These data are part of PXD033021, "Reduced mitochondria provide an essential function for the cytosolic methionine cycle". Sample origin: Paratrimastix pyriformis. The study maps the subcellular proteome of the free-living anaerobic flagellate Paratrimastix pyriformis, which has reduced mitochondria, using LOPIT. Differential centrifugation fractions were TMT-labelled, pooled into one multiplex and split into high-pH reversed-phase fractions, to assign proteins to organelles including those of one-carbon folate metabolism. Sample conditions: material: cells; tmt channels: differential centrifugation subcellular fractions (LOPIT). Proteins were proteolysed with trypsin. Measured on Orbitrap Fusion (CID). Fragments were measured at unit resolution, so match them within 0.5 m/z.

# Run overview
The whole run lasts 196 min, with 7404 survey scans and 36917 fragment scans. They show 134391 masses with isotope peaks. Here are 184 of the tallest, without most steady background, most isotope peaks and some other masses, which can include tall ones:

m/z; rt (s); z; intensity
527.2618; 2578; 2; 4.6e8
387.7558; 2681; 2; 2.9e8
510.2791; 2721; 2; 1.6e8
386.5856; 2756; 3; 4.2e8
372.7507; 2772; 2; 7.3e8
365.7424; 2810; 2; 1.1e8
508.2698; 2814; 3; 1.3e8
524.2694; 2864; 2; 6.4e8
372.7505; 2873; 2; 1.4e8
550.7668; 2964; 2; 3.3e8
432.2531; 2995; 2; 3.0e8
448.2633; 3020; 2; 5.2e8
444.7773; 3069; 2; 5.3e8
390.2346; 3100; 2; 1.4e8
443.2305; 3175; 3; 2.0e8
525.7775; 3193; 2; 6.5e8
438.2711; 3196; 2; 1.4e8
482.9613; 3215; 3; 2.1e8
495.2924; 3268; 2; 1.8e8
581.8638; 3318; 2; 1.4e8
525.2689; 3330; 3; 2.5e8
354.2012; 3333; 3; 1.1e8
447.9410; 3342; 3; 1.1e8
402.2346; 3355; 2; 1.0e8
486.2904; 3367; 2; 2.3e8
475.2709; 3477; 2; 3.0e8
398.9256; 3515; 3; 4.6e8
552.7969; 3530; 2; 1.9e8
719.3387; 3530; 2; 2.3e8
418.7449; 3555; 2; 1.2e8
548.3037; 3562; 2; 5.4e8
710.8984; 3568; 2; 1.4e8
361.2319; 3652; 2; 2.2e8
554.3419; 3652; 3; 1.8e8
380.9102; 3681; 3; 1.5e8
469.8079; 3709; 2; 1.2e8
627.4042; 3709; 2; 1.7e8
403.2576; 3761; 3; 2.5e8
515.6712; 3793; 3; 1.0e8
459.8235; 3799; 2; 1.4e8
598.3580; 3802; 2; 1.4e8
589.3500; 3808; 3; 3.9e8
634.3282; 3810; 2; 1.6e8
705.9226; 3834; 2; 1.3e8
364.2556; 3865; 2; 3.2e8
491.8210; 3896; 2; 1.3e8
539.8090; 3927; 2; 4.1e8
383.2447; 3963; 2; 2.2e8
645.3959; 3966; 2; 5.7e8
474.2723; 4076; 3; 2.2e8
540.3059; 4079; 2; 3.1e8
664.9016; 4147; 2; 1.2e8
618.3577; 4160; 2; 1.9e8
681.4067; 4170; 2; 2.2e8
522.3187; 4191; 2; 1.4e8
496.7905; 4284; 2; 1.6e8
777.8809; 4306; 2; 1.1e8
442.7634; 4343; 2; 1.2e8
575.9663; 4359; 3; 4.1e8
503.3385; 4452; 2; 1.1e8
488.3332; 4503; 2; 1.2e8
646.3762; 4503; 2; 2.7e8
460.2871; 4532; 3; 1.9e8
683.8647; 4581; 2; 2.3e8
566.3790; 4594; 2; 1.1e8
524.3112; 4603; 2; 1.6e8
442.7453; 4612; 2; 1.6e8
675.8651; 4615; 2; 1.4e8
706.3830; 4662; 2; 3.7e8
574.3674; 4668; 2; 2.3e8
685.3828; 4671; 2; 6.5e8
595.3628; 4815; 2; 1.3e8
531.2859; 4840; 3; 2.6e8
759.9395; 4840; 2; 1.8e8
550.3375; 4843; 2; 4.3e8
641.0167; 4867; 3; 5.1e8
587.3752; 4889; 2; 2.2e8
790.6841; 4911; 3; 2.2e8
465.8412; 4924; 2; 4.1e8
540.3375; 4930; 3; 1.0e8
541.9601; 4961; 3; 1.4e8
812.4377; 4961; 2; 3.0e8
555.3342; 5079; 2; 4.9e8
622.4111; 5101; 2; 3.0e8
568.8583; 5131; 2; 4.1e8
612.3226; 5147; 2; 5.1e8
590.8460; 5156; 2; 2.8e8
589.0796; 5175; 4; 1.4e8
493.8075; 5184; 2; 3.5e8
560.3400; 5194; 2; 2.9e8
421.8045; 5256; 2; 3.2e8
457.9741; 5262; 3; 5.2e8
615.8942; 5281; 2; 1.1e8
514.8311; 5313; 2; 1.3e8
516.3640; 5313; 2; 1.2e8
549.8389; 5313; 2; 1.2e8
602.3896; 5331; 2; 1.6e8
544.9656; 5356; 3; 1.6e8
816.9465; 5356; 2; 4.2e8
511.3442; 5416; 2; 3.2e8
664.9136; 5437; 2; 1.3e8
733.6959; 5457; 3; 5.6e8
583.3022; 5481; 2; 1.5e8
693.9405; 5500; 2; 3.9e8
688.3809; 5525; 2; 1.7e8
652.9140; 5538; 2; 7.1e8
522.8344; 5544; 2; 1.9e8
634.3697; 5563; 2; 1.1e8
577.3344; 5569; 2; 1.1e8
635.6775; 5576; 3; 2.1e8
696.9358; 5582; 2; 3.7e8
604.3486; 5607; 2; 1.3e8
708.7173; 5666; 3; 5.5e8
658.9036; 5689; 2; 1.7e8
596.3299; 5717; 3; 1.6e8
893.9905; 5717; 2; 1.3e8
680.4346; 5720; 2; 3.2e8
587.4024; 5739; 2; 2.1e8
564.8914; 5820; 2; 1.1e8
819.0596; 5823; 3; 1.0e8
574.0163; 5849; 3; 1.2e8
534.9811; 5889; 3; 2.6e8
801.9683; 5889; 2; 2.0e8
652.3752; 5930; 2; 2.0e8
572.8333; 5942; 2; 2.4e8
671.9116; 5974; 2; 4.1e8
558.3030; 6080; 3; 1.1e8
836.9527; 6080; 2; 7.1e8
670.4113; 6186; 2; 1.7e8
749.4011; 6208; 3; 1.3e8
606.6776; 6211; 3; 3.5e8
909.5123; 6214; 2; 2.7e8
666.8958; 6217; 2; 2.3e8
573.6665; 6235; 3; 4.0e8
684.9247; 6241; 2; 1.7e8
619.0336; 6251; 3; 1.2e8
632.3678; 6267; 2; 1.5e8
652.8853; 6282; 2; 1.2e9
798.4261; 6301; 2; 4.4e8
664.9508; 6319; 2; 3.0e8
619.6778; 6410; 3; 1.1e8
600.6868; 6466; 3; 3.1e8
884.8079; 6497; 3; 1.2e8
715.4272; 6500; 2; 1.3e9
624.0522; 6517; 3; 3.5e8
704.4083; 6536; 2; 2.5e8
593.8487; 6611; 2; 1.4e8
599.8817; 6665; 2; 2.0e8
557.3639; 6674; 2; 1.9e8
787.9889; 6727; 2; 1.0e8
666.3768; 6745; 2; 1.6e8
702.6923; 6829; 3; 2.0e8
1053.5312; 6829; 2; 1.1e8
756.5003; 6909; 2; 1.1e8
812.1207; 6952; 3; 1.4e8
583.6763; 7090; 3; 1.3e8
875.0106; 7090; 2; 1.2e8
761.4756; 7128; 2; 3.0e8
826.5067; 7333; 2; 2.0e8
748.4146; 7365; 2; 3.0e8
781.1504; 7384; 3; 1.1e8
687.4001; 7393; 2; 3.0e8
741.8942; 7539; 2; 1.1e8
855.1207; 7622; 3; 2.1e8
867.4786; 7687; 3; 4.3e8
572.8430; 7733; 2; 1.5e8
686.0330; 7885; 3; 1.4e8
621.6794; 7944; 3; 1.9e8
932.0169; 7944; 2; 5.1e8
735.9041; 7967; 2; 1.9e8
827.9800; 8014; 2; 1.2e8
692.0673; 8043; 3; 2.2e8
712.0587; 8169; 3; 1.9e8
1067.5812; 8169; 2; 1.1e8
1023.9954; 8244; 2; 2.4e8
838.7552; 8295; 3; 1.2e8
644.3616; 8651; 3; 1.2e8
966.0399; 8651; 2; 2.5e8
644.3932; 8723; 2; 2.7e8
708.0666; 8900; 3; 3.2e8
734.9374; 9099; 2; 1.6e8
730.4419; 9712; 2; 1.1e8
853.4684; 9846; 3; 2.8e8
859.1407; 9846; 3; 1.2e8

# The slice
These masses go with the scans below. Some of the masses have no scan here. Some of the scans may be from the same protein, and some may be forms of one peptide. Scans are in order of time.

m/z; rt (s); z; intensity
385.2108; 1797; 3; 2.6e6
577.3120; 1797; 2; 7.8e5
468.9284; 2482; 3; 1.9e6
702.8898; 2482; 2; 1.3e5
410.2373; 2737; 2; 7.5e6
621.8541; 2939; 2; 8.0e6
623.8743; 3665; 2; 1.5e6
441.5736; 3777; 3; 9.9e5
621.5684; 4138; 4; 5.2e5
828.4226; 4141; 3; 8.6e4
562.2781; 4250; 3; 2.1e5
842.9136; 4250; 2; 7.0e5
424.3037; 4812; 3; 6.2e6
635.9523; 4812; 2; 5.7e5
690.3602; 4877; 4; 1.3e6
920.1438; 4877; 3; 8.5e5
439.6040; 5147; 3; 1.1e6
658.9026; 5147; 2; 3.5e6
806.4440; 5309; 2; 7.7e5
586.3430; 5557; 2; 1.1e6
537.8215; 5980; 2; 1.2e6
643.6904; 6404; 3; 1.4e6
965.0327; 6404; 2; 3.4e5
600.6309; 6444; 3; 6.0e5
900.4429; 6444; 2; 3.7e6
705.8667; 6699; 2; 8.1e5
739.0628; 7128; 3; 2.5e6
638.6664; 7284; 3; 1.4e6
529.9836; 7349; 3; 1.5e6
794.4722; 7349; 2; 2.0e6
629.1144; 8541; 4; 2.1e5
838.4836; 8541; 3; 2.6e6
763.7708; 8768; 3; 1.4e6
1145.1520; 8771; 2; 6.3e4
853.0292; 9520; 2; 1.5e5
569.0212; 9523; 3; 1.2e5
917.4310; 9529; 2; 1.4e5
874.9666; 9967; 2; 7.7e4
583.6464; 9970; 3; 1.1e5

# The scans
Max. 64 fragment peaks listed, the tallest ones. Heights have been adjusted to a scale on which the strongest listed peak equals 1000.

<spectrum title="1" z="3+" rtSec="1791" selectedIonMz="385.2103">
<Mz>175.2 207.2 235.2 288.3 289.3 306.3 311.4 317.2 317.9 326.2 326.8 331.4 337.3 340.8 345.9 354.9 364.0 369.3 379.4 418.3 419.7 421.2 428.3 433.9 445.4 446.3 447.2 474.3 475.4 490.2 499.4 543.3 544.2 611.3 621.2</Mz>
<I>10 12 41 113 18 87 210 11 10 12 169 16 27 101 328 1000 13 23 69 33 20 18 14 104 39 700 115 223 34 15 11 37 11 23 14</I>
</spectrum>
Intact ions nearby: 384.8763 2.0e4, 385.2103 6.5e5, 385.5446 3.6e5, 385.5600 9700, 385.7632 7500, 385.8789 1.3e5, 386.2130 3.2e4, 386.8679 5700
Fragment matches:
- 288.3: y2
- 474.3: y4
- 611.3: y5
- 306.3: y5^2
- 354.9: y6^2
- 446.3: b2
- 543.3: b3
- 340.8: b4^2
- 369.3: b5^2
- 433.9: b6^2
- 345.9: y6-H2O^2
- 418.3: a2
- 379.4: prec-H2O^3
- 447.2: b2 iso1
- 475.4: y4 iso1
- 544.2: b3 iso1
Best match: (tmt)-SEPHGEIR
Certainty: 99%
Protein: Hydrogenase maturase (PAPYR_1252, A0ABQ8UWZ2)

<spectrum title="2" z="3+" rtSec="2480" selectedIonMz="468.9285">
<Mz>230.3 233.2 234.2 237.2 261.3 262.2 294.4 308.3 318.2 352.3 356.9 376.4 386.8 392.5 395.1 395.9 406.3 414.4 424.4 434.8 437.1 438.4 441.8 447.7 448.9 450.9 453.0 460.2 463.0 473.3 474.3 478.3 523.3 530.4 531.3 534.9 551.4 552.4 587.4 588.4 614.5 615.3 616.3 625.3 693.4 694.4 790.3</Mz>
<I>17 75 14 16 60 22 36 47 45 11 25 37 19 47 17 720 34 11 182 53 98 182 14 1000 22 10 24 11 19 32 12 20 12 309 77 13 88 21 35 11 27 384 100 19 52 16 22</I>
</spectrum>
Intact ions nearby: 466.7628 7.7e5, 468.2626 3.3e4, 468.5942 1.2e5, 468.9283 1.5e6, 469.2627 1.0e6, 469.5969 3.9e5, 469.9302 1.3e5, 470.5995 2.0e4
Fragment matches:
- 376.4: y1
- 473.3: y2
- 530.4: y3
- 693.4: y4
- 395.9: y5^2
- 615.3: b3
- 308.3: b3^2
- 356.9: b4^2
- 438.4: b5^2
- 587.4: a3
- 474.3: y2 iso1
- 531.3: y3 iso1
- 616.3: b3 iso1
- 694.4: y4 iso1
Best match: (tmt)-TM(ox)HPYGPK(tmt)
Certainty: 99%
Protein: Hydrogenase maturase (PAPYR_1252, A0ABQ8UWZ2)

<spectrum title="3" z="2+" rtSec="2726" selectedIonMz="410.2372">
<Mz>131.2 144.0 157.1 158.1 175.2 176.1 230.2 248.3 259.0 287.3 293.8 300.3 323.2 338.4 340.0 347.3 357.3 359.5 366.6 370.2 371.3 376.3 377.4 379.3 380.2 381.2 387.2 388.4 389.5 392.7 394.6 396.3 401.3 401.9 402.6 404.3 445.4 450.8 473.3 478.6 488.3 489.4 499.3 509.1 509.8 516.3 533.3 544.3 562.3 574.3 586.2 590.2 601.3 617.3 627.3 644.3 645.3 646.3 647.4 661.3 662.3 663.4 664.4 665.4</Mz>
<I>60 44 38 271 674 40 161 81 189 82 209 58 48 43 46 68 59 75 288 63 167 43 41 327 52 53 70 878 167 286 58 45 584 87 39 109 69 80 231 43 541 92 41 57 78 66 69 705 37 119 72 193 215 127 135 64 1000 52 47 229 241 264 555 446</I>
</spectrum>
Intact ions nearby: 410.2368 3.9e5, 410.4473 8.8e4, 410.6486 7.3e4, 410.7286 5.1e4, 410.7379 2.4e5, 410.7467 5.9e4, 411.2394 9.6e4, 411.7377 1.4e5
Fragment matches: no assignments
Best match: not identified

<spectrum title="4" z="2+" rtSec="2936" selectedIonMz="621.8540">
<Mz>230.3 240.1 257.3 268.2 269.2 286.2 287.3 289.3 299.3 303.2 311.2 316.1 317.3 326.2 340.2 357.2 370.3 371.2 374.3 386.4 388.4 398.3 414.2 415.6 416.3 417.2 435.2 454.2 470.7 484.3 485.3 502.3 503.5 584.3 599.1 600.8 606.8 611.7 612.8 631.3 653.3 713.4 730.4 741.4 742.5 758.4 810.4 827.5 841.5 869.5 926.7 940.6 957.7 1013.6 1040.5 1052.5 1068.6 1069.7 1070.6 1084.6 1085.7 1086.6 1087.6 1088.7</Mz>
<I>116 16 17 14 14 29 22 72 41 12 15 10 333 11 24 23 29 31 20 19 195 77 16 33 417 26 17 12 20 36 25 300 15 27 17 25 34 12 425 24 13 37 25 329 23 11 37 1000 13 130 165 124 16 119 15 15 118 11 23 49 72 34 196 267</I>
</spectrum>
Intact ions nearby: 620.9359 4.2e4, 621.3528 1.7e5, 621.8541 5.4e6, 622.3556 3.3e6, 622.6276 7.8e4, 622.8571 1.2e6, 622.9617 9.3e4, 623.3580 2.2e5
Fragment matches:
- 303.2: y2
- 374.3: y3
- 502.3: y4
- 631.3: y5
- 730.4: y6
- 827.5: y7
- 926.7: y8
- 317.3: b1
- 416.3: b2
- 741.4: b5
- 869.5: b6
- 940.6: b7
- 1068.6: b8
- 286.2: y2-NH3
- 357.2: y3-NH3
- 713.4: y6-NH3
- 810.4: y7-NH3
- 398.3: b2-H2O
- 289.3: a1
- 388.4: a2
- 612.8: prec-H2O^2
- 417.2: b2 iso1
- 503.5: y4 iso1
- 742.5: b5 iso1
- 1069.7: b8 iso1
Best match: (tmt)-SVPVEQAQR
Certainty: 99%
Protein: KRR1 small subunit processome component (PAPYR_3684, A0ABQ8UPA3)

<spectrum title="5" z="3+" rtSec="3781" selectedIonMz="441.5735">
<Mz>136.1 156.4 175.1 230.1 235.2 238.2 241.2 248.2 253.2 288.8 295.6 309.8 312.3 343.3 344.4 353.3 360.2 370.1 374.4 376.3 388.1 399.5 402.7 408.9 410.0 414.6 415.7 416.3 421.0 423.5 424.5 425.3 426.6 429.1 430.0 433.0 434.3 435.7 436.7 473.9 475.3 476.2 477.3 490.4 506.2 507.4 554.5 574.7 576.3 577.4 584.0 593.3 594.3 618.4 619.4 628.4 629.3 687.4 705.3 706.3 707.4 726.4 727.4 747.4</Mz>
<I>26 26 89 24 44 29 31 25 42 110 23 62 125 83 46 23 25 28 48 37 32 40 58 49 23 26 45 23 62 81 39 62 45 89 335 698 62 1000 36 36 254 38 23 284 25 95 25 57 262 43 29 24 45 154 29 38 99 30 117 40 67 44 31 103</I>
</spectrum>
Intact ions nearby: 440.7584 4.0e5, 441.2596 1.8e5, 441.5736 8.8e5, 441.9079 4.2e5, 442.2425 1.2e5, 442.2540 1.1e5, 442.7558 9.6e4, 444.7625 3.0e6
Fragment matches:
- 175.1: y1
- 312.3: y2
- 475.3: y3
- 576.3: y4
- 288.8: y4^2
- 705.3: y5
- 353.3: y5^2
- 343.3: b1
- 490.4: b2
- 618.4: b3
- 747.4: b4
- 435.7: prec-H2O^3
- 136.1: immonium Y
- 476.2: y3 iso1
- 577.4: y4 iso1
- 619.4: b3 iso1
- 706.3: y5 iso1
Best match: (tmt)-LFQETYHR
Certainty: 99%
Protein: Hydrogenase maturase (PAPYR_1252, A0ABQ8UWZ2)

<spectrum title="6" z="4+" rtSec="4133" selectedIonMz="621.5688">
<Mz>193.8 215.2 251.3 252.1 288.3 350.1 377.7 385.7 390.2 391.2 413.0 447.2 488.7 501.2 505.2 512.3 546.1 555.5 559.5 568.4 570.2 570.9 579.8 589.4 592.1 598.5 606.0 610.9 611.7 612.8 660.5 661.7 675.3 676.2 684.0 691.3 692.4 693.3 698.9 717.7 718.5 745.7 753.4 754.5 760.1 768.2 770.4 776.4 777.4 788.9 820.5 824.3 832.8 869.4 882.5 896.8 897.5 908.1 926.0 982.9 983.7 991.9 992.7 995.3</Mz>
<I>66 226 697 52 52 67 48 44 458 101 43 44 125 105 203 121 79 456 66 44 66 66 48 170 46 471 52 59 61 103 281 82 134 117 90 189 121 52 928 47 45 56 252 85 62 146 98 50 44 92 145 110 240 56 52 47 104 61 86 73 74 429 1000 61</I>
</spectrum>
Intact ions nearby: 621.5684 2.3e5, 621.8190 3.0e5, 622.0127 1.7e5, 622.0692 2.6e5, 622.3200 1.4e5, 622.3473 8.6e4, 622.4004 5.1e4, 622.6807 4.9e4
Fragment matches:
- 390.2: y4
- 505.2: y5
- 691.3: y7
- 820.5: y8
- 559.5: y11^2
- 908.1: y17^2
- 991.9: y19^2
- 193.8: b1^2
- 501.2: b2
- 251.3: b2^2
- 869.4: b6
- 684.0: b10^2
- 488.7: b11^3
- 768.2: b12^2
- 832.8: b13^2
- 555.5: b13^3
- 926.0: b15^2
- 660.5: b16^3
- 698.9: b17^3
- 598.5: b14^3 or b3
- 391.2: y4 iso1
Best match: (tmt)-RDPALSMRPLPAEEGEDGTGR
Certainty: 99%
Protein: U3 small nucleolar RNA-associated protein 15 (PAPYR_1865, A0ABQ8UVH2)

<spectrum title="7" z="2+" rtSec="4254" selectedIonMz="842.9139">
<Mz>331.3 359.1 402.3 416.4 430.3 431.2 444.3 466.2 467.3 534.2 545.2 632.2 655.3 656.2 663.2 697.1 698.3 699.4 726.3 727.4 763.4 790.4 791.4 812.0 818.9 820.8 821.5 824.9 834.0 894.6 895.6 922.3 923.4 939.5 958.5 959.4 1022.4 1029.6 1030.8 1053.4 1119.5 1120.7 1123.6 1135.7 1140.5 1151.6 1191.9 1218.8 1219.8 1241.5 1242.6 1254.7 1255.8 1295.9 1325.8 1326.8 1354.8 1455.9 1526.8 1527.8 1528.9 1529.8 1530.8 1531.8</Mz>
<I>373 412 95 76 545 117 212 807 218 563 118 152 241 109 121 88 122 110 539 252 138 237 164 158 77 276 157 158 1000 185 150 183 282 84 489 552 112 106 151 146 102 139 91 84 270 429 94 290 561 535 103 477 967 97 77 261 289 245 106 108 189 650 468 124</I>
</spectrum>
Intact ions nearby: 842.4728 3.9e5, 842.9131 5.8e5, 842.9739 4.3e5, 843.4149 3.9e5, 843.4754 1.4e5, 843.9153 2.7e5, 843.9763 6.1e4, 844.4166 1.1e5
Fragment matches:
- 534.2: y5
- 663.2: y6
- 1053.4: y9
- 1140.5: y10
- 1241.5: y11
- 1354.8: y12
- 331.3: b1
- 444.3: b2
- 763.4: b5
- 923.4: b6
- 1022.4: b7
- 1151.6: b8
- 416.4: a2
- 1123.6: a8 or y10-NH3
- 834.0: prec-H2O^2
- 1242.6: y11 iso1
Best match: (tmt)-TITSMC(cam)VEGSQSR
Certainty: 99%
Protein: U3 small nucleolar RNA-associated protein 15 (PAPYR_1865, A0ABQ8UVH2)

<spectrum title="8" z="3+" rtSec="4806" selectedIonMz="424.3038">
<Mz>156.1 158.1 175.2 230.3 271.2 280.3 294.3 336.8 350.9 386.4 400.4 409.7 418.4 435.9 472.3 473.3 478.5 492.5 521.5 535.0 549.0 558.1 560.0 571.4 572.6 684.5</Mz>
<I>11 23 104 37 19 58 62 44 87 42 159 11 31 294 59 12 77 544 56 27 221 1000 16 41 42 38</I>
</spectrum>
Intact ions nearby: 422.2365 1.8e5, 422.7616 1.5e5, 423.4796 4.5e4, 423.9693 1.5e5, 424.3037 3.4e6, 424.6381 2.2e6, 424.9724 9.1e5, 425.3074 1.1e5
Fragment matches:
- 175.2: y1
- 472.3: y4
- 571.4: y5
- 684.5: y6
- 294.3: b1^2
- 350.9: b2^2
- 400.4: b3^2
- 435.9: b4^2
- 492.5: b5^2
- 549.0: b6^2
- 158.1: y1-NH3
- 418.4: prec-H2O^3
- 473.3: y4 iso1
Best match: (tmt)-K(tmt)LVAIIR
Certainty: 99%
Protein: Hydrogenase maturase (PAPYR_1252, A0ABQ8UWZ2)

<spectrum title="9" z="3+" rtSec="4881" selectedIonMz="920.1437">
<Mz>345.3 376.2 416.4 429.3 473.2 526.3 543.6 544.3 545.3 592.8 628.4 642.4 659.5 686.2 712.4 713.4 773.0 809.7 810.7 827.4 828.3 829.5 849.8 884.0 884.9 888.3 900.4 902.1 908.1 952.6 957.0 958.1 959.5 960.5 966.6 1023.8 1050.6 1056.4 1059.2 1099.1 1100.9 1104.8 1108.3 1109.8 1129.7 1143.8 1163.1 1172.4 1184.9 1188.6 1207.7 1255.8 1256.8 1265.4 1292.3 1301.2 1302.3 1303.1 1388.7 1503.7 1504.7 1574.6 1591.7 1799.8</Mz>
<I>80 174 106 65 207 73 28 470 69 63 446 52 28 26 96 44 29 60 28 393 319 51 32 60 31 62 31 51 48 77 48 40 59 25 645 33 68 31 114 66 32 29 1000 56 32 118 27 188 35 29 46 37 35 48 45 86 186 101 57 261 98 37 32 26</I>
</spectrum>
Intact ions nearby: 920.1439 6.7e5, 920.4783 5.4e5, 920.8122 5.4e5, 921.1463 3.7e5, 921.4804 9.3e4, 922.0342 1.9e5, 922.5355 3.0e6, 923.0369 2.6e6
Fragment matches:
- 376.2: y1
- 473.2: y2
- 544.3: y3
- 659.5: y4
- 827.4: y6
- 592.8: y7^2
- 1255.8: y8
- 628.4: y8^2
- 849.8: y12^2
- 1799.8: y13
- 900.4: y13^2
- 1023.8: y15^2
- 1059.2: y16^2
- 1172.4: y18^2
- 1207.7: y19^2
- 345.3: b1
- 416.4: b2
- 959.5: b7
- 1188.6: b9
- 1388.7: b11
- 1503.7: b12
- 1574.6: b13
- 1108.3: b17^2
- 1143.8: b18^2
- 526.3: y3-H2O
- 712.4: y5-H2O
- 1163.1: y18-H2O^2
- 1099.1: b17-H2O^2
- 545.3: y3 iso1
- 960.5: b7 iso1
- 1256.8: y8 iso1
- 1504.7: b12 iso1
Best match: (tmt)-DAPEADMTQAEDAK(tmt)PADAPK(tmt)
Certainty: 99%
Protein: Dynein heavy chain 8 (PAPYR_5947, A0ABQ8ULL9)

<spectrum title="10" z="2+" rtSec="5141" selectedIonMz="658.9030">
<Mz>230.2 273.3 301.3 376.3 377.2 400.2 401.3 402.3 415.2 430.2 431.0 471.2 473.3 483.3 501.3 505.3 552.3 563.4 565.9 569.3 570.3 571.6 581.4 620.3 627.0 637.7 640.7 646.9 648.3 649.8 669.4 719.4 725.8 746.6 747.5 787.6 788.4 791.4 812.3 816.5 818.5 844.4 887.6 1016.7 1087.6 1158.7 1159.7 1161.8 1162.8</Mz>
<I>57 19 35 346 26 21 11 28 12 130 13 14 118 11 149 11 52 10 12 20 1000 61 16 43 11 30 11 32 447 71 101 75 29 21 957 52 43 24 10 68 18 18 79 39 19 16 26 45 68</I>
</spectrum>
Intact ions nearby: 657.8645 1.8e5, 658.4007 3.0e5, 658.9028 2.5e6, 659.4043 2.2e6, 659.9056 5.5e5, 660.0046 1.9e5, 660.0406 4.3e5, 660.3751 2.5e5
Fragment matches:
- 376.3: y1
- 570.3: y3
- 669.4: y4
- 887.6: y6
- 1016.7: y7
- 301.3: b1
- 430.2: b2
- 501.3: b3
- 648.3: b4
- 747.5: b5
- 552.3: y3-H2O
- 483.3: b3-H2O
- 402.3: a2
- 620.3: a4
- 719.4: a5
- 473.3: y2 or a3
- 649.8: prec-H2O^2
- 377.2: y1 iso1
Best match: (tmt)-AEAFVPPK(tmt)
Certainty: 99%
Protein: KRR1 small subunit processome component (PAPYR_3684, A0ABQ8UPA3)

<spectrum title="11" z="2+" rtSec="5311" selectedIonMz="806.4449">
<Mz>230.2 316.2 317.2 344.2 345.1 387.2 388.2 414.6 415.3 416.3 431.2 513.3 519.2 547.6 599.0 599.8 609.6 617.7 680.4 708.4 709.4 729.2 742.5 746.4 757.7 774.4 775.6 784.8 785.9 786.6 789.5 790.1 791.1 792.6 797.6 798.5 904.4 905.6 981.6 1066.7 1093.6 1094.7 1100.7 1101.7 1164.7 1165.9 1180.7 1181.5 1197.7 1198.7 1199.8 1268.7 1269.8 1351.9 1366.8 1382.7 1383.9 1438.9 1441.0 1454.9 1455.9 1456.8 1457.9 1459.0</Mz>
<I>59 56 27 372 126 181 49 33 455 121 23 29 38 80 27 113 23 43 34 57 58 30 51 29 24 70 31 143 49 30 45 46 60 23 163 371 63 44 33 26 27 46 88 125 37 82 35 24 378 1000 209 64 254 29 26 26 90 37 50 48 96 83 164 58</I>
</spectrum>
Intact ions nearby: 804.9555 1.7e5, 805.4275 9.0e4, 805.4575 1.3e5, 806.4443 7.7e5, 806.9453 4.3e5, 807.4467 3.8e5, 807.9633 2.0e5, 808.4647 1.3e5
Fragment matches:
- 519.2: y4
- 746.4: y6
- 1100.7: y10
- 1197.7: y11
- 599.8: y11^2
- 1268.7: y12
- 344.2: b1
- 415.3: b2
- 708.4: b5
- 1093.6: b9
- 1164.7: b10
- 431.2: y3-NH3
- 1180.7: y11-NH3
- 792.6: b6-NH3
- 316.2: a1
- 387.2: a2
- 797.6: prec-H2O^2
- 416.3: b2 iso1
- 1181.5: y11-NH3 iso1
Best match: (tmt)-NAPPVTGNIAWSR
Certainty: 99%
Protein: Dynein heavy chain 8 (PAPYR_5947, A0ABQ8ULL9)

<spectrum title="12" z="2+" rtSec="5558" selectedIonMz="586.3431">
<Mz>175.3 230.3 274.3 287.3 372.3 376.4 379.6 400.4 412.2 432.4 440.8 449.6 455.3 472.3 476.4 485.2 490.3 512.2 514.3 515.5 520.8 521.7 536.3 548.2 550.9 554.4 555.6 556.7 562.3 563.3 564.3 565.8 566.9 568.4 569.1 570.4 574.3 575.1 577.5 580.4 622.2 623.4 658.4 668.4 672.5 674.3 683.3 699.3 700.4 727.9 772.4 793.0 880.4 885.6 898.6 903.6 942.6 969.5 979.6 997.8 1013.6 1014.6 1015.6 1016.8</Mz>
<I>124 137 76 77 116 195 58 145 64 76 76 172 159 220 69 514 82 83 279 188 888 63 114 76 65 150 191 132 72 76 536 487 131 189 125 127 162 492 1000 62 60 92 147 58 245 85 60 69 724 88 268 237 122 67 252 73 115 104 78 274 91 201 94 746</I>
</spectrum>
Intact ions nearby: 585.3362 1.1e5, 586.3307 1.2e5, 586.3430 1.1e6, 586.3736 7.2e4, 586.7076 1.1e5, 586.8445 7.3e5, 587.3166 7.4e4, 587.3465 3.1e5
Fragment matches:
- 175.3: y1
- 274.3: y2
- 472.3: y4
- 658.4: y5
- 772.4: y6
- 885.6: y7
- 287.3: b1
- 400.4: b2
- 514.3: b3
- 700.4: b4
- 898.6: b6
- 683.3: b4-NH3
- 880.4: b6-H2O
- 979.6: b7-H2O
- 372.3: a2
- 969.5: a7
- 577.5: prec-H2O^2
Best match: (tmt)-GINWPTVR
Certainty: 99%
Protein: Dynein heavy chain 8 (PAPYR_5947, A0ABQ8ULL9)

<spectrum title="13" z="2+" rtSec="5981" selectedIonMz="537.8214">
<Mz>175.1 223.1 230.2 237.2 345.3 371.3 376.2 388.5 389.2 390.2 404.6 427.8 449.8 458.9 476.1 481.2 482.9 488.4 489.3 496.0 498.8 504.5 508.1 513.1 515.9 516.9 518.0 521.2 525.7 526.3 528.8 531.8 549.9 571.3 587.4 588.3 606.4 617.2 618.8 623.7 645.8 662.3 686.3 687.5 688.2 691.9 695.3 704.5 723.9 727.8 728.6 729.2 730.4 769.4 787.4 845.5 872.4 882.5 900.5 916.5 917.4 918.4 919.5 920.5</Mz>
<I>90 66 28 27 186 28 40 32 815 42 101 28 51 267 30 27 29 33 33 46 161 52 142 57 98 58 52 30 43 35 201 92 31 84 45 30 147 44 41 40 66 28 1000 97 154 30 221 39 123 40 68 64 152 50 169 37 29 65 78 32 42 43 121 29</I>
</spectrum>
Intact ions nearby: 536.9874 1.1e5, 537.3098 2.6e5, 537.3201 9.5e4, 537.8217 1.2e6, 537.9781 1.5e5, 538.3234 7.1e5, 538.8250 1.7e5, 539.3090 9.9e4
Fragment matches:
- 175.1: y1
- 389.2: y3
- 730.4: y6
- 345.3: b1
- 571.3: b3
- 686.3: b4
- 787.4: b5
- 900.5: b6
- 371.3: y3-H2O
- 769.4: b5-H2O
- 882.5: b6-H2O
- 528.8: prec-H2O^2
- 390.2: y3 iso1
- 687.5: b4 iso1
Best match: (tmt)-DLLDTIR
Certainty: 90%
Protein: Dynein heavy chain 8 (PAPYR_5947, A0ABQ8ULL9)

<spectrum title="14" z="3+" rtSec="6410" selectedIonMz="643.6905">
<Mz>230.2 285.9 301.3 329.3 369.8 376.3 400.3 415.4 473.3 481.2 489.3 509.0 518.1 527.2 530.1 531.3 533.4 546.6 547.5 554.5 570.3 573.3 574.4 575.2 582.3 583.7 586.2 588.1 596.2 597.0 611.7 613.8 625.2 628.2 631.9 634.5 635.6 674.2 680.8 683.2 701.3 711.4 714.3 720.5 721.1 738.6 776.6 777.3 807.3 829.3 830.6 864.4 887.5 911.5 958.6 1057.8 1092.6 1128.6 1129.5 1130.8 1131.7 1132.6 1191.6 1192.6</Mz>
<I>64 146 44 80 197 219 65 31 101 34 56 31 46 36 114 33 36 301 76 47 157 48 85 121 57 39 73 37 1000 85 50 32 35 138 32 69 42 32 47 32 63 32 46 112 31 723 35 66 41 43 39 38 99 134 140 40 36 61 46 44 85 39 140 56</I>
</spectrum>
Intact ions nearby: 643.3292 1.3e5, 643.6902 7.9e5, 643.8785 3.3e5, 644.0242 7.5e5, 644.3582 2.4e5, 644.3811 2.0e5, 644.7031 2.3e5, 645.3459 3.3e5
Fragment matches:
- 376.3: y1
- 473.3: y2
- 570.3: y3
- 285.9: y3^2
- 738.6: y5
- 369.8: y5^2
- 533.4: y8^2
- 864.4: b6
- 1092.6: b8
- 546.6: b8^2
- 1191.6: b9
- 596.2: b9^2
- 720.5: y5-H2O
- 1192.6: b9 iso1
Best match: (tmt)-EYDAVGPMVPAPPK(tmt)
Certainty: 99%
Protein: Dynein heavy chain 8 (PAPYR_5947, A0ABQ8ULL9)

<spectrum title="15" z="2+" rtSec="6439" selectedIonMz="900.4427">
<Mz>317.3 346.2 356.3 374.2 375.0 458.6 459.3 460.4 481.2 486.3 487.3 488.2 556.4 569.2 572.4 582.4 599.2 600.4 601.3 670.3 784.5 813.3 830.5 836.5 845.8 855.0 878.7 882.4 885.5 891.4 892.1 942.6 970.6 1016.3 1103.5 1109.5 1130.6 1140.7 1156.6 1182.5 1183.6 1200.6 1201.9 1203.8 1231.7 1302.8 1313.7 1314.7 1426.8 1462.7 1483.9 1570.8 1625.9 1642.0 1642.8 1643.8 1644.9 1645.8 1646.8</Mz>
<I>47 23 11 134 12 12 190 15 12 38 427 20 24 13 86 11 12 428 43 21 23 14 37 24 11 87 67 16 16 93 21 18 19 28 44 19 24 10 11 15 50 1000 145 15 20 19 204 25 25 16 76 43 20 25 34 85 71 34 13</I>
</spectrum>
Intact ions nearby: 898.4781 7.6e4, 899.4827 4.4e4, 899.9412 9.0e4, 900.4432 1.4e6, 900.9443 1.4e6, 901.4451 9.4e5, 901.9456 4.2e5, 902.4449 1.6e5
Fragment matches:
- 670.3: y5
- 830.5: y6
- 1016.3: y7
- 1103.5: y8
- 1200.6: y9
- 1313.7: y10
- 1426.8: y11
- 1483.9: y12
- 317.3: b1
- 374.2: b2
- 487.3: b3
- 600.4: b4
- 784.5: b6
- 1130.6: b8
- 1231.7: b9
- 1302.8: b10
- 1625.9: b12
- 1183.6: y9-NH3
- 346.2: a2
- 459.3: a3
- 572.4: a4
- 891.4: prec-H2O^2
- 488.2: b3 iso1
- 601.3: b4 iso1
- 1314.7: y10 iso1
Best match: (tmt)-SGIIPSWC(cam)TAC(cam)YR
Certainty: 99%
Protein: Hydrogenase maturase (PAPYR_1252, A0ABQ8UWZ2)

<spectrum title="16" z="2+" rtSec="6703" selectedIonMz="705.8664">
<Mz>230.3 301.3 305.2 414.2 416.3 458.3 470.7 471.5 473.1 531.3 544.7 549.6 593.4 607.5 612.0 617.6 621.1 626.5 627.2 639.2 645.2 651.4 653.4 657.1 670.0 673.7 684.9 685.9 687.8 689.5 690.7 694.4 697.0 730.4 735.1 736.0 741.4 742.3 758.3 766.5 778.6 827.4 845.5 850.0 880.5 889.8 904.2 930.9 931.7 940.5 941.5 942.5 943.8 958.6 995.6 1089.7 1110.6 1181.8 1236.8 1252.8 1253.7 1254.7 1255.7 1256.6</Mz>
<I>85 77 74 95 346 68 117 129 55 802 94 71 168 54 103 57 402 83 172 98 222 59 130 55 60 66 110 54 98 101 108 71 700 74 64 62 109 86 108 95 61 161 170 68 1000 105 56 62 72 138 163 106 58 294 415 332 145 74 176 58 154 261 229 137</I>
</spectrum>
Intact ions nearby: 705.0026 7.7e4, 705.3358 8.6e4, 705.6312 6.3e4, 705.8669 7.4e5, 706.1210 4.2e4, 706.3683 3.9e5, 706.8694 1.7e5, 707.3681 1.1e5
Fragment matches:
- 653.4: y5
- 766.5: y6
- 880.5: y7
- 995.6: y8
- 1110.6: y9
- 301.3: b1
- 416.3: b2
- 531.3: b3
- 645.2: b4
- 758.3: b5
- 845.5: b6
- 958.6: b7
- 1089.7: b8
- 1236.8: b9
- 305.2: y2-NH3
- 627.2: b4-H2O
- 741.4: b5-NH3
- 827.4: b6-H2O
- 940.5: b7-H2O
- 941.5: b7-NH3
- 617.6: a4
- 730.4: a5
- 697.0: prec-H2O^2
- 942.5: b7-NH3 iso1
Best match: (tmt)-ADDNLSLMFR
Certainty: 99%
Protein: Vint domain-containing protein (PAPYR_4023, A0ABQ8UNB4)

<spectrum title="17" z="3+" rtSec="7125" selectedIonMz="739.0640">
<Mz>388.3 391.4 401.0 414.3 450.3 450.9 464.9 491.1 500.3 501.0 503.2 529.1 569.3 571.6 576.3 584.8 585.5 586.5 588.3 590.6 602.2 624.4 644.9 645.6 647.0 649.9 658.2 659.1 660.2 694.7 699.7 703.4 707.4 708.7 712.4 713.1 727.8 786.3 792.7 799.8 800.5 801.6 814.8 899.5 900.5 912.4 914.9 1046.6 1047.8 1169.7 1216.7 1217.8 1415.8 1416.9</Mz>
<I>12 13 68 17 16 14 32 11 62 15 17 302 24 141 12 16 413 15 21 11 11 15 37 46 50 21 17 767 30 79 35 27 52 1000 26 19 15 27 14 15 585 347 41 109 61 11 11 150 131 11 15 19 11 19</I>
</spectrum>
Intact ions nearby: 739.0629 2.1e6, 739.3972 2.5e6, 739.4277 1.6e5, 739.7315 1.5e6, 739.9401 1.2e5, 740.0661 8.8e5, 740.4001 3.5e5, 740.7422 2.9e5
Fragment matches:
- 703.4: y6
- 800.5: y7
- 401.0: y7^2
- 899.5: y8
- 1046.6: y9
- 1216.7: y11
- 569.3: b3
- 464.9: b6^2
- 500.3: b7^2
- 529.1: b8^2
- 585.5: b9^2
- 659.1: b10^2
- 708.7: b11^2
- 571.6: y10-H2O^2
- 649.9: b10-H2O^2
- 801.6: y7 iso1
Best match: (tmt)-THTPDFAGIFVPTVDNVR
Certainty: 99%
Protein: Dynein heavy chain 8 (PAPYR_5947, A0ABQ8ULL9)

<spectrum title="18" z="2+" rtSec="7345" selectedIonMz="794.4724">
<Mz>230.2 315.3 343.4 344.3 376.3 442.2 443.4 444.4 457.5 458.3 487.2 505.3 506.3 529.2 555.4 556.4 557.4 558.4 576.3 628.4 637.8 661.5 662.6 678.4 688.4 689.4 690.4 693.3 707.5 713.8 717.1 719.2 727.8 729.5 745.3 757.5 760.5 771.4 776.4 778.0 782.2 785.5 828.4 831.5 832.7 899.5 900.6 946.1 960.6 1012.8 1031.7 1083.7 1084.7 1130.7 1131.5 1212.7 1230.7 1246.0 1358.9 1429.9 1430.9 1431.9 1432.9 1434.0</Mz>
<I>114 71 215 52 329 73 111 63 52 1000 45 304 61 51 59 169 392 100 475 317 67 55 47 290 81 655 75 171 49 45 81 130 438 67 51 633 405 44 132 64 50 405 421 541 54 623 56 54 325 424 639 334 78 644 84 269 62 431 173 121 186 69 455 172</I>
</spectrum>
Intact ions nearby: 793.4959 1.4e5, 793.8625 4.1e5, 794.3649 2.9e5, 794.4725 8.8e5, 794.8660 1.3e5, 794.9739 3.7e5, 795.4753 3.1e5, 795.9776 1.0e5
Fragment matches:
- 376.3: y1
- 505.3: y2
- 576.3: y3
- 689.4: y4
- 760.5: y5
- 831.5: y6
- 960.6: y7
- 1031.7: y8
- 1130.7: y9
- 343.4: b1
- 458.3: b2
- 557.4: b3
- 628.4: b4
- 757.5: b5
- 828.4: b6
- 899.5: b7
- 1083.7: b9
- 1212.7: b10
- 315.3: a1
- 729.5: a5
- 785.5: prec-H2O^2
- 506.3: y2 iso1
- 690.4: y4 iso1
- 832.7: y6 iso1
- 900.6: b7 iso1
- 1084.7: b9 iso1
- 1131.5: y9 iso1
Best match: (tmt)-LDVAEAALAEK(tmt)
Certainty: 99%
Protein: Dynein heavy chain 8 (PAPYR_5947, A0ABQ8ULL9)

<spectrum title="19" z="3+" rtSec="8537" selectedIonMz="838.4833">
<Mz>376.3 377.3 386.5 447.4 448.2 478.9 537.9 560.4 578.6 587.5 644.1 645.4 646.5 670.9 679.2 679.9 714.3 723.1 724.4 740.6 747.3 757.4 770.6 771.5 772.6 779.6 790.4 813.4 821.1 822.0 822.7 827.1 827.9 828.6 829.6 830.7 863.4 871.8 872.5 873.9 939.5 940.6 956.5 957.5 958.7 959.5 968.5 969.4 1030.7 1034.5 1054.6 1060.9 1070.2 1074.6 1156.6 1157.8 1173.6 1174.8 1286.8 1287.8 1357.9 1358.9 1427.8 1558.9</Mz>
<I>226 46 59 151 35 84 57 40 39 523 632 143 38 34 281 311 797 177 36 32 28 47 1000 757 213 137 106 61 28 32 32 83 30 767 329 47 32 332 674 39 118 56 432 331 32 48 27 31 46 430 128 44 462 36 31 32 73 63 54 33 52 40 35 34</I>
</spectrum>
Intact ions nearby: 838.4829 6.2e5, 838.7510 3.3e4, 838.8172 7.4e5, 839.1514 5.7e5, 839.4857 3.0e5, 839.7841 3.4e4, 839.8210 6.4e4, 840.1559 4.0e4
Fragment matches:
- 376.3: y1
- 447.4: y2
- 560.4: y3
- 771.5: y5
- 828.6: y6
- 956.5: y7
- 478.9: y7^2
- 645.4: b4
- 959.5: b7
- 1074.6: b8
- 1173.6: b9
- 587.5: b9^2
- 1286.8: b10
- 644.1: b10^2
- 1357.9: b11
- 679.2: b11^2
- 723.1: b12^2
- 779.6: b13^2
- 871.8: b15^2
- 1034.5: b18^2
- 939.5: y7-NH3
- 813.4: b6-H2O
- 1427.8: b12-NH3
- 770.6: b13-H2O^2
- 968.5: b17-H2O^2
- 377.3: y1 iso1
- 448.2: y2 iso1
- 646.5: b4 iso1
- 772.6: y5 iso1
- 829.6: y6 iso1
- 940.6: y7-NH3 iso1
- 957.5: y7 iso1
- 1174.8: b9 iso1
- 1287.8: b10 iso1
- 1358.9: b11 iso1
Best match: (tmt)-TQSVSVQDVLASIQGPNLAK(tmt)
Certainty: 99%
Protein: Dynein heavy chain 8 (PAPYR_5947, A0ABQ8ULL9)

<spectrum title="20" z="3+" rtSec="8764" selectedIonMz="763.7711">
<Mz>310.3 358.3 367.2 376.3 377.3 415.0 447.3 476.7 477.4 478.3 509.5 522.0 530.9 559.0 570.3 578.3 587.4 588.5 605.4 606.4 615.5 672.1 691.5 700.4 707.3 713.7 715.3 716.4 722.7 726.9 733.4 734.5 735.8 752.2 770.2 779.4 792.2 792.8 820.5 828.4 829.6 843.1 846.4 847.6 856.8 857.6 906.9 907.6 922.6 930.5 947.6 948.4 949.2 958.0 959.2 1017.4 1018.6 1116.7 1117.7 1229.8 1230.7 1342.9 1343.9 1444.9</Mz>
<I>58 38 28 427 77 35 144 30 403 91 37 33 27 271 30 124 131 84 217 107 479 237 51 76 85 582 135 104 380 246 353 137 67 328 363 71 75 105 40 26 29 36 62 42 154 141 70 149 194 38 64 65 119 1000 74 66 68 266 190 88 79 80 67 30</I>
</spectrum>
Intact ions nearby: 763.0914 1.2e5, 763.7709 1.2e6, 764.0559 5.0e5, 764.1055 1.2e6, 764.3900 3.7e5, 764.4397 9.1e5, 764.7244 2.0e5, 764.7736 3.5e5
Fragment matches:
- 376.3: y1
- 477.4: y2
- 605.4: y3
- 733.4: y4
- 367.2: y4^2
- 846.4: y5
- 947.6: y6
- 530.9: y7^2
- 1017.4: b7
- 1116.7: b8
- 559.0: b8^2
- 1229.8: b9
- 615.5: b9^2
- 1342.9: b10
- 672.1: b10^2
- 722.7: b11^2
- 843.1: b13^2
- 958.0: b15^2
- 358.3: y1-H2O
- 828.4: y5-H2O
- 829.6: y5-NH3
- 578.3: y8-H2O^2
- 713.7: b11-H2O^2
- 770.2: b12-H2O^2
- 587.4: y8^2 or y3-H2O
- 377.3: y1 iso1
- 478.3: y2 iso1
- 606.4: y3 iso1
- 734.5: y4 iso1
- 847.6: y5 iso1
- 1117.7: b8 iso1
- 1230.7: b9 iso1
- 1343.9: b10 iso1
Best match: (tmt)-SLLDDDEVILTLQQTK(tmt)
Certainty: 99%
Protein: Dynein heavy chain 8 (PAPYR_5947, A0ABQ8ULL9)

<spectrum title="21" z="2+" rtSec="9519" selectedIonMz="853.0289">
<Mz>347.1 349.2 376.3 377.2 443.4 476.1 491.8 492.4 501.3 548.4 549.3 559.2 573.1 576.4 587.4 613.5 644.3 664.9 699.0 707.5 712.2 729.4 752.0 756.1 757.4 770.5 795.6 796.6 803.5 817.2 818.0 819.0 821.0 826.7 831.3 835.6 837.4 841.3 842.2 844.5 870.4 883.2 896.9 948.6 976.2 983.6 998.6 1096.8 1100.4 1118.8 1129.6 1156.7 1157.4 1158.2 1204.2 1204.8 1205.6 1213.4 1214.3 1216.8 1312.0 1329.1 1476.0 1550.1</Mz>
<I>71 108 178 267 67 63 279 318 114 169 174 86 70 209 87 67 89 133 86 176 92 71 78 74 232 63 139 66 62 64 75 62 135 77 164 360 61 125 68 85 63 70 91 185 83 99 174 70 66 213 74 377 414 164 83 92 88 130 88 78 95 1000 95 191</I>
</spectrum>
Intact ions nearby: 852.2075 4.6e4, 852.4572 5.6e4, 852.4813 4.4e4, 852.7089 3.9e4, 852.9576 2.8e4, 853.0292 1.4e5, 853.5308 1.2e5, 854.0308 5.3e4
Fragment matches:
- 376.3: y1
- 576.4: y3
- 707.5: y4
- 835.6: y5
- 948.6: y6
- 1118.8: y8
- 1329.1: y10
- 664.9: y10^2
- 377.2: b1
- 587.4: b3
- 644.3: b4
- 757.4: b5
- 870.4: b6
- 998.6: b7
- 1129.6: b8
- 1216.8: b9
- 349.2: a1
- 729.4: a5
Best match: (tmt)-FPIGLLQMSLK(tmt)
Certainty: 99%
Protein: Dynein heavy chain 8 (PAPYR_5947, A0ABQ8ULL9)

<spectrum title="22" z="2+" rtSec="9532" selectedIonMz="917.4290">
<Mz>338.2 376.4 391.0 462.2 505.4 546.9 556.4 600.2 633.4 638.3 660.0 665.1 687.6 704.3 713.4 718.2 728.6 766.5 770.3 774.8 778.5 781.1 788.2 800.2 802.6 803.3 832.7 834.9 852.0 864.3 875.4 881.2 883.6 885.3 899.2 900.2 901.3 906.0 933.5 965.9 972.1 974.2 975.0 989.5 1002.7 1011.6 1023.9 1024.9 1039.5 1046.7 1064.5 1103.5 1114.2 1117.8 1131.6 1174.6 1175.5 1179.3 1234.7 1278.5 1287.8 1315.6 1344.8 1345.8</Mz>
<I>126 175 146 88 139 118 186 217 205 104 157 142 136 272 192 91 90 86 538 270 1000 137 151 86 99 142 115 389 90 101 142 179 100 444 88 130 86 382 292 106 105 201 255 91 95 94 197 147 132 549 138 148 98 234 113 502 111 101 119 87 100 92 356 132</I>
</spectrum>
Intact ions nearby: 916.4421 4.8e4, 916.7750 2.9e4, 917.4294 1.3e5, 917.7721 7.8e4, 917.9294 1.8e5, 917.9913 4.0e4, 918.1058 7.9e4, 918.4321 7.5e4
Fragment matches:
- 338.2: y2
- 600.2: y4
- 713.4: y5
- 770.3: y6
- 933.5: y7
- 1046.7: y8
- 1174.6: y10
- 1287.8: y11
- 1344.8: y12
- 391.0: b3
- 788.2: b8
- 1064.5: b10
- 1234.7: b12
- 1103.5: b11-H2O
- 462.2: a4
- 1175.5: y10 iso1
- 1345.8: y12 iso1
Best match: C(cam)DDVGLGALYGLFDYR
Certainty: 99%
Protein: Hydrogenase maturase (PAPYR_1252, A0ABQ8UWZ2)

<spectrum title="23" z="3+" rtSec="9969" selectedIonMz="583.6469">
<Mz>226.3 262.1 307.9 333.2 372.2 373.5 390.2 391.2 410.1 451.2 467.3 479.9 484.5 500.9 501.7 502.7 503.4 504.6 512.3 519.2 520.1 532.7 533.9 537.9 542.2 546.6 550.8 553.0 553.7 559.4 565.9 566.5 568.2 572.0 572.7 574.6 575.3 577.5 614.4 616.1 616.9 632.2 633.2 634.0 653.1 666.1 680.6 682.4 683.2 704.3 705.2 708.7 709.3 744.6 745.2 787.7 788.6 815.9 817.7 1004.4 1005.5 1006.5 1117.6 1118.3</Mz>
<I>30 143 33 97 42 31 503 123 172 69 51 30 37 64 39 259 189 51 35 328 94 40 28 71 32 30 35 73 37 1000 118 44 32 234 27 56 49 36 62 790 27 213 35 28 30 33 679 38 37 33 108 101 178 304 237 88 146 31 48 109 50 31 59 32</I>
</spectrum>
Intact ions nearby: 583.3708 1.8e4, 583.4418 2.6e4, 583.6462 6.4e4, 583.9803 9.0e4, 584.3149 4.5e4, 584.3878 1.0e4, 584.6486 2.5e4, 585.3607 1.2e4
Fragment matches:
- 262.1: y2
- 333.2: y3
- 390.2: y4
- 519.2: y5
- 632.2: y6
- 745.2: y7
- 705.2: b5
- 467.3: b7^2
- 1004.4: b8
- 502.7: b8^2
- 1117.6: b9
- 559.4: b9^2
- 616.1: b10^2
- 680.6: b11^2
- 709.3: b12^2
- 744.6: b13^2
- 787.7: b14^2
- 391.2: y4 iso1
- 520.1: y5 iso1
- 633.2: y6 iso1
- 1005.5: b8 iso1
Best match: (tmt)-GMVGMLDALLEGASR
Certainty: 99%
Protein: U3 small nucleolar RNA-associated protein 15 (PAPYR_1865, A0ABQ8UVH2)

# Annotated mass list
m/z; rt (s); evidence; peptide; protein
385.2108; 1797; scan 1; (tmt)-SEPHGEIR; Hydrogenase maturase (A0ABQ8UWZ2)
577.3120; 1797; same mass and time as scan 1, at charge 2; (tmt)-SEPHGEIR; Hydrogenase maturase (A0ABQ8UWZ2)
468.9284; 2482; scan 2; (tmt)-TM(ox)HPYGPK(tmt); Hydrogenase maturase (A0ABQ8UWZ2)
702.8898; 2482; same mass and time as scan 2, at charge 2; (tmt)-TM(ox)HPYGPK(tmt); Hydrogenase maturase (A0ABQ8UWZ2)
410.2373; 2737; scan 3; unassigned; -
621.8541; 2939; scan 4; (tmt)-SVPVEQAQR; KRR1 small subunit processome component (A0ABQ8UPA3)
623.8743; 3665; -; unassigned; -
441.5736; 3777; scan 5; (tmt)-LFQETYHR; Hydrogenase maturase (A0ABQ8UWZ2)
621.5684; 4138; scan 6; (tmt)-RDPALSMRPLPAEEGEDGTGR; U3 small nucleolar RNA-associated protein 15 (A0ABQ8UVH2)
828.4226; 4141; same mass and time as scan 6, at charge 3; (tmt)-RDPALSMRPLPAEEGEDGTGR; U3 small nucleolar RNA-associated protein 15 (A0ABQ8UVH2)
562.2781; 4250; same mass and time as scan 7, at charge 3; (tmt)-TITSMC(cam)VEGSQSR; U3 small nucleolar RNA-associated protein 15 (A0ABQ8UVH2)
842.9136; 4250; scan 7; (tmt)-TITSMC(cam)VEGSQSR; U3 small nucleolar RNA-associated protein 15 (A0ABQ8UVH2)
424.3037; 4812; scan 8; (tmt)-K(tmt)LVAIIR; Hydrogenase maturase (A0ABQ8UWZ2)
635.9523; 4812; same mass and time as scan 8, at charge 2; (tmt)-K(tmt)LVAIIR; Hydrogenase maturase (A0ABQ8UWZ2)
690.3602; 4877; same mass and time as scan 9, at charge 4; (tmt)-DAPEADMTQAEDAK(tmt)PADAPK(tmt); Dynein heavy chain 8 (A0ABQ8ULL9)
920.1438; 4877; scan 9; (tmt)-DAPEADMTQAEDAK(tmt)PADAPK(tmt); Dynein heavy chain 8 (A0ABQ8ULL9)
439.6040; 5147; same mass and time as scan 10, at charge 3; (tmt)-AEAFVPPK(tmt); KRR1 small subunit processome component (A0ABQ8UPA3)
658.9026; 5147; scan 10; (tmt)-AEAFVPPK(tmt); KRR1 small subunit processome component (A0ABQ8UPA3)
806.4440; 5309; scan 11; (tmt)-NAPPVTGNIAWSR; Dynein heavy chain 8 (A0ABQ8ULL9)
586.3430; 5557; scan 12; (tmt)-GINWPTVR; Dynein heavy chain 8 (A0ABQ8ULL9)
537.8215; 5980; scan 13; (tmt)-DLLDTIR; Dynein heavy chain 8 (A0ABQ8ULL9)
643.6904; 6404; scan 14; (tmt)-EYDAVGPMVPAPPK(tmt); Dynein heavy chain 8 (A0ABQ8ULL9)
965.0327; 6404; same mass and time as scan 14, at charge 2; (tmt)-EYDAVGPMVPAPPK(tmt); Dynein heavy chain 8 (A0ABQ8ULL9)
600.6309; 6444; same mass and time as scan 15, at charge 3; (tmt)-SGIIPSWC(cam)TAC(cam)YR; Hydrogenase maturase (A0ABQ8UWZ2)
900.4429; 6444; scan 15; (tmt)-SGIIPSWC(cam)TAC(cam)YR; Hydrogenase maturase (A0ABQ8UWZ2)
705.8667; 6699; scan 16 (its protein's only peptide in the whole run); (tmt)-ADDNLSLMFR; Vint domain-containing protein (A0ABQ8UNB4) (rests on one peptide)
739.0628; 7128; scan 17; (tmt)-THTPDFAGIFVPTVDNVR; Dynein heavy chain 8 (A0ABQ8ULL9)
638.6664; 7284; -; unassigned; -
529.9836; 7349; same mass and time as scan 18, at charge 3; (tmt)-LDVAEAALAEK(tmt); Dynein heavy chain 8 (A0ABQ8ULL9)
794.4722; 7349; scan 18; (tmt)-LDVAEAALAEK(tmt); Dynein heavy chain 8 (A0ABQ8ULL9)
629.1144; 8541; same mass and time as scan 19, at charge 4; (tmt)-TQSVSVQDVLASIQGPNLAK(tmt); Dynein heavy chain 8 (A0ABQ8ULL9)
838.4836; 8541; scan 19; (tmt)-TQSVSVQDVLASIQGPNLAK(tmt); Dynein heavy chain 8 (A0ABQ8ULL9)
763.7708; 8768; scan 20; (tmt)-SLLDDDEVILTLQQTK(tmt); Dynein heavy chain 8 (A0ABQ8ULL9)
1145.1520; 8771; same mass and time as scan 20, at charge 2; (tmt)-SLLDDDEVILTLQQTK(tmt); Dynein heavy chain 8 (A0ABQ8ULL9)
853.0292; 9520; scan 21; (tmt)-FPIGLLQMSLK(tmt); Dynein heavy chain 8 (A0ABQ8ULL9)
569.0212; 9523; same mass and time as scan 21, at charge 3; (tmt)-FPIGLLQMSLK(tmt); Dynein heavy chain 8 (A0ABQ8ULL9)
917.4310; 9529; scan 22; C(cam)DDVGLGALYGLFDYR; Hydrogenase maturase (A0ABQ8UWZ2)
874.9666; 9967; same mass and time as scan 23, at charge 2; (tmt)-GMVGMLDALLEGASR; U3 small nucleolar RNA-associated protein 15 (A0ABQ8UVH2)
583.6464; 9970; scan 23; (tmt)-GMVGMLDALLEGASR; U3 small nucleolar RNA-associated protein 15 (A0ABQ8UVH2)

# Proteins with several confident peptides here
- Scans 1, 2, 5, 8, 15 and 22: 6 peptides of Hydrogenase maturase (PAPYR_1252, A0ABQ8UWZ2). These scans cover residues 189-196, 224-231, 236-243, 261-276, 328-334 and 542-554 of its 635 residues.
- Scans 4 and 10: 2 peptides of KRR1 small subunit processome component (PAPYR_3684, A0ABQ8UPA3). These scans cover residues 125-133 and 336-343 of its 406 residues.
- Scans 6, 7 and 23: 3 peptides of U3 small nucleolar RNA-associated protein 15 (PAPYR_1865, A0ABQ8UVH2). These scans cover residues 298-310, 389-409 and 551-565 of its 606 residues.
- Scans 9, 11, 12, 13, 14, 17, 18, 19, 20 and 21: 10 peptides of Dynein heavy chain 8 (PAPYR_5947, A0ABQ8ULL9). These scans cover residues 119-131, 745-751, 759-778, 796-809, 2120-2137, 2440-2459, 3011-3021, 3393-3408, 3762-3772 and 3860-3867 of its 4255 residues.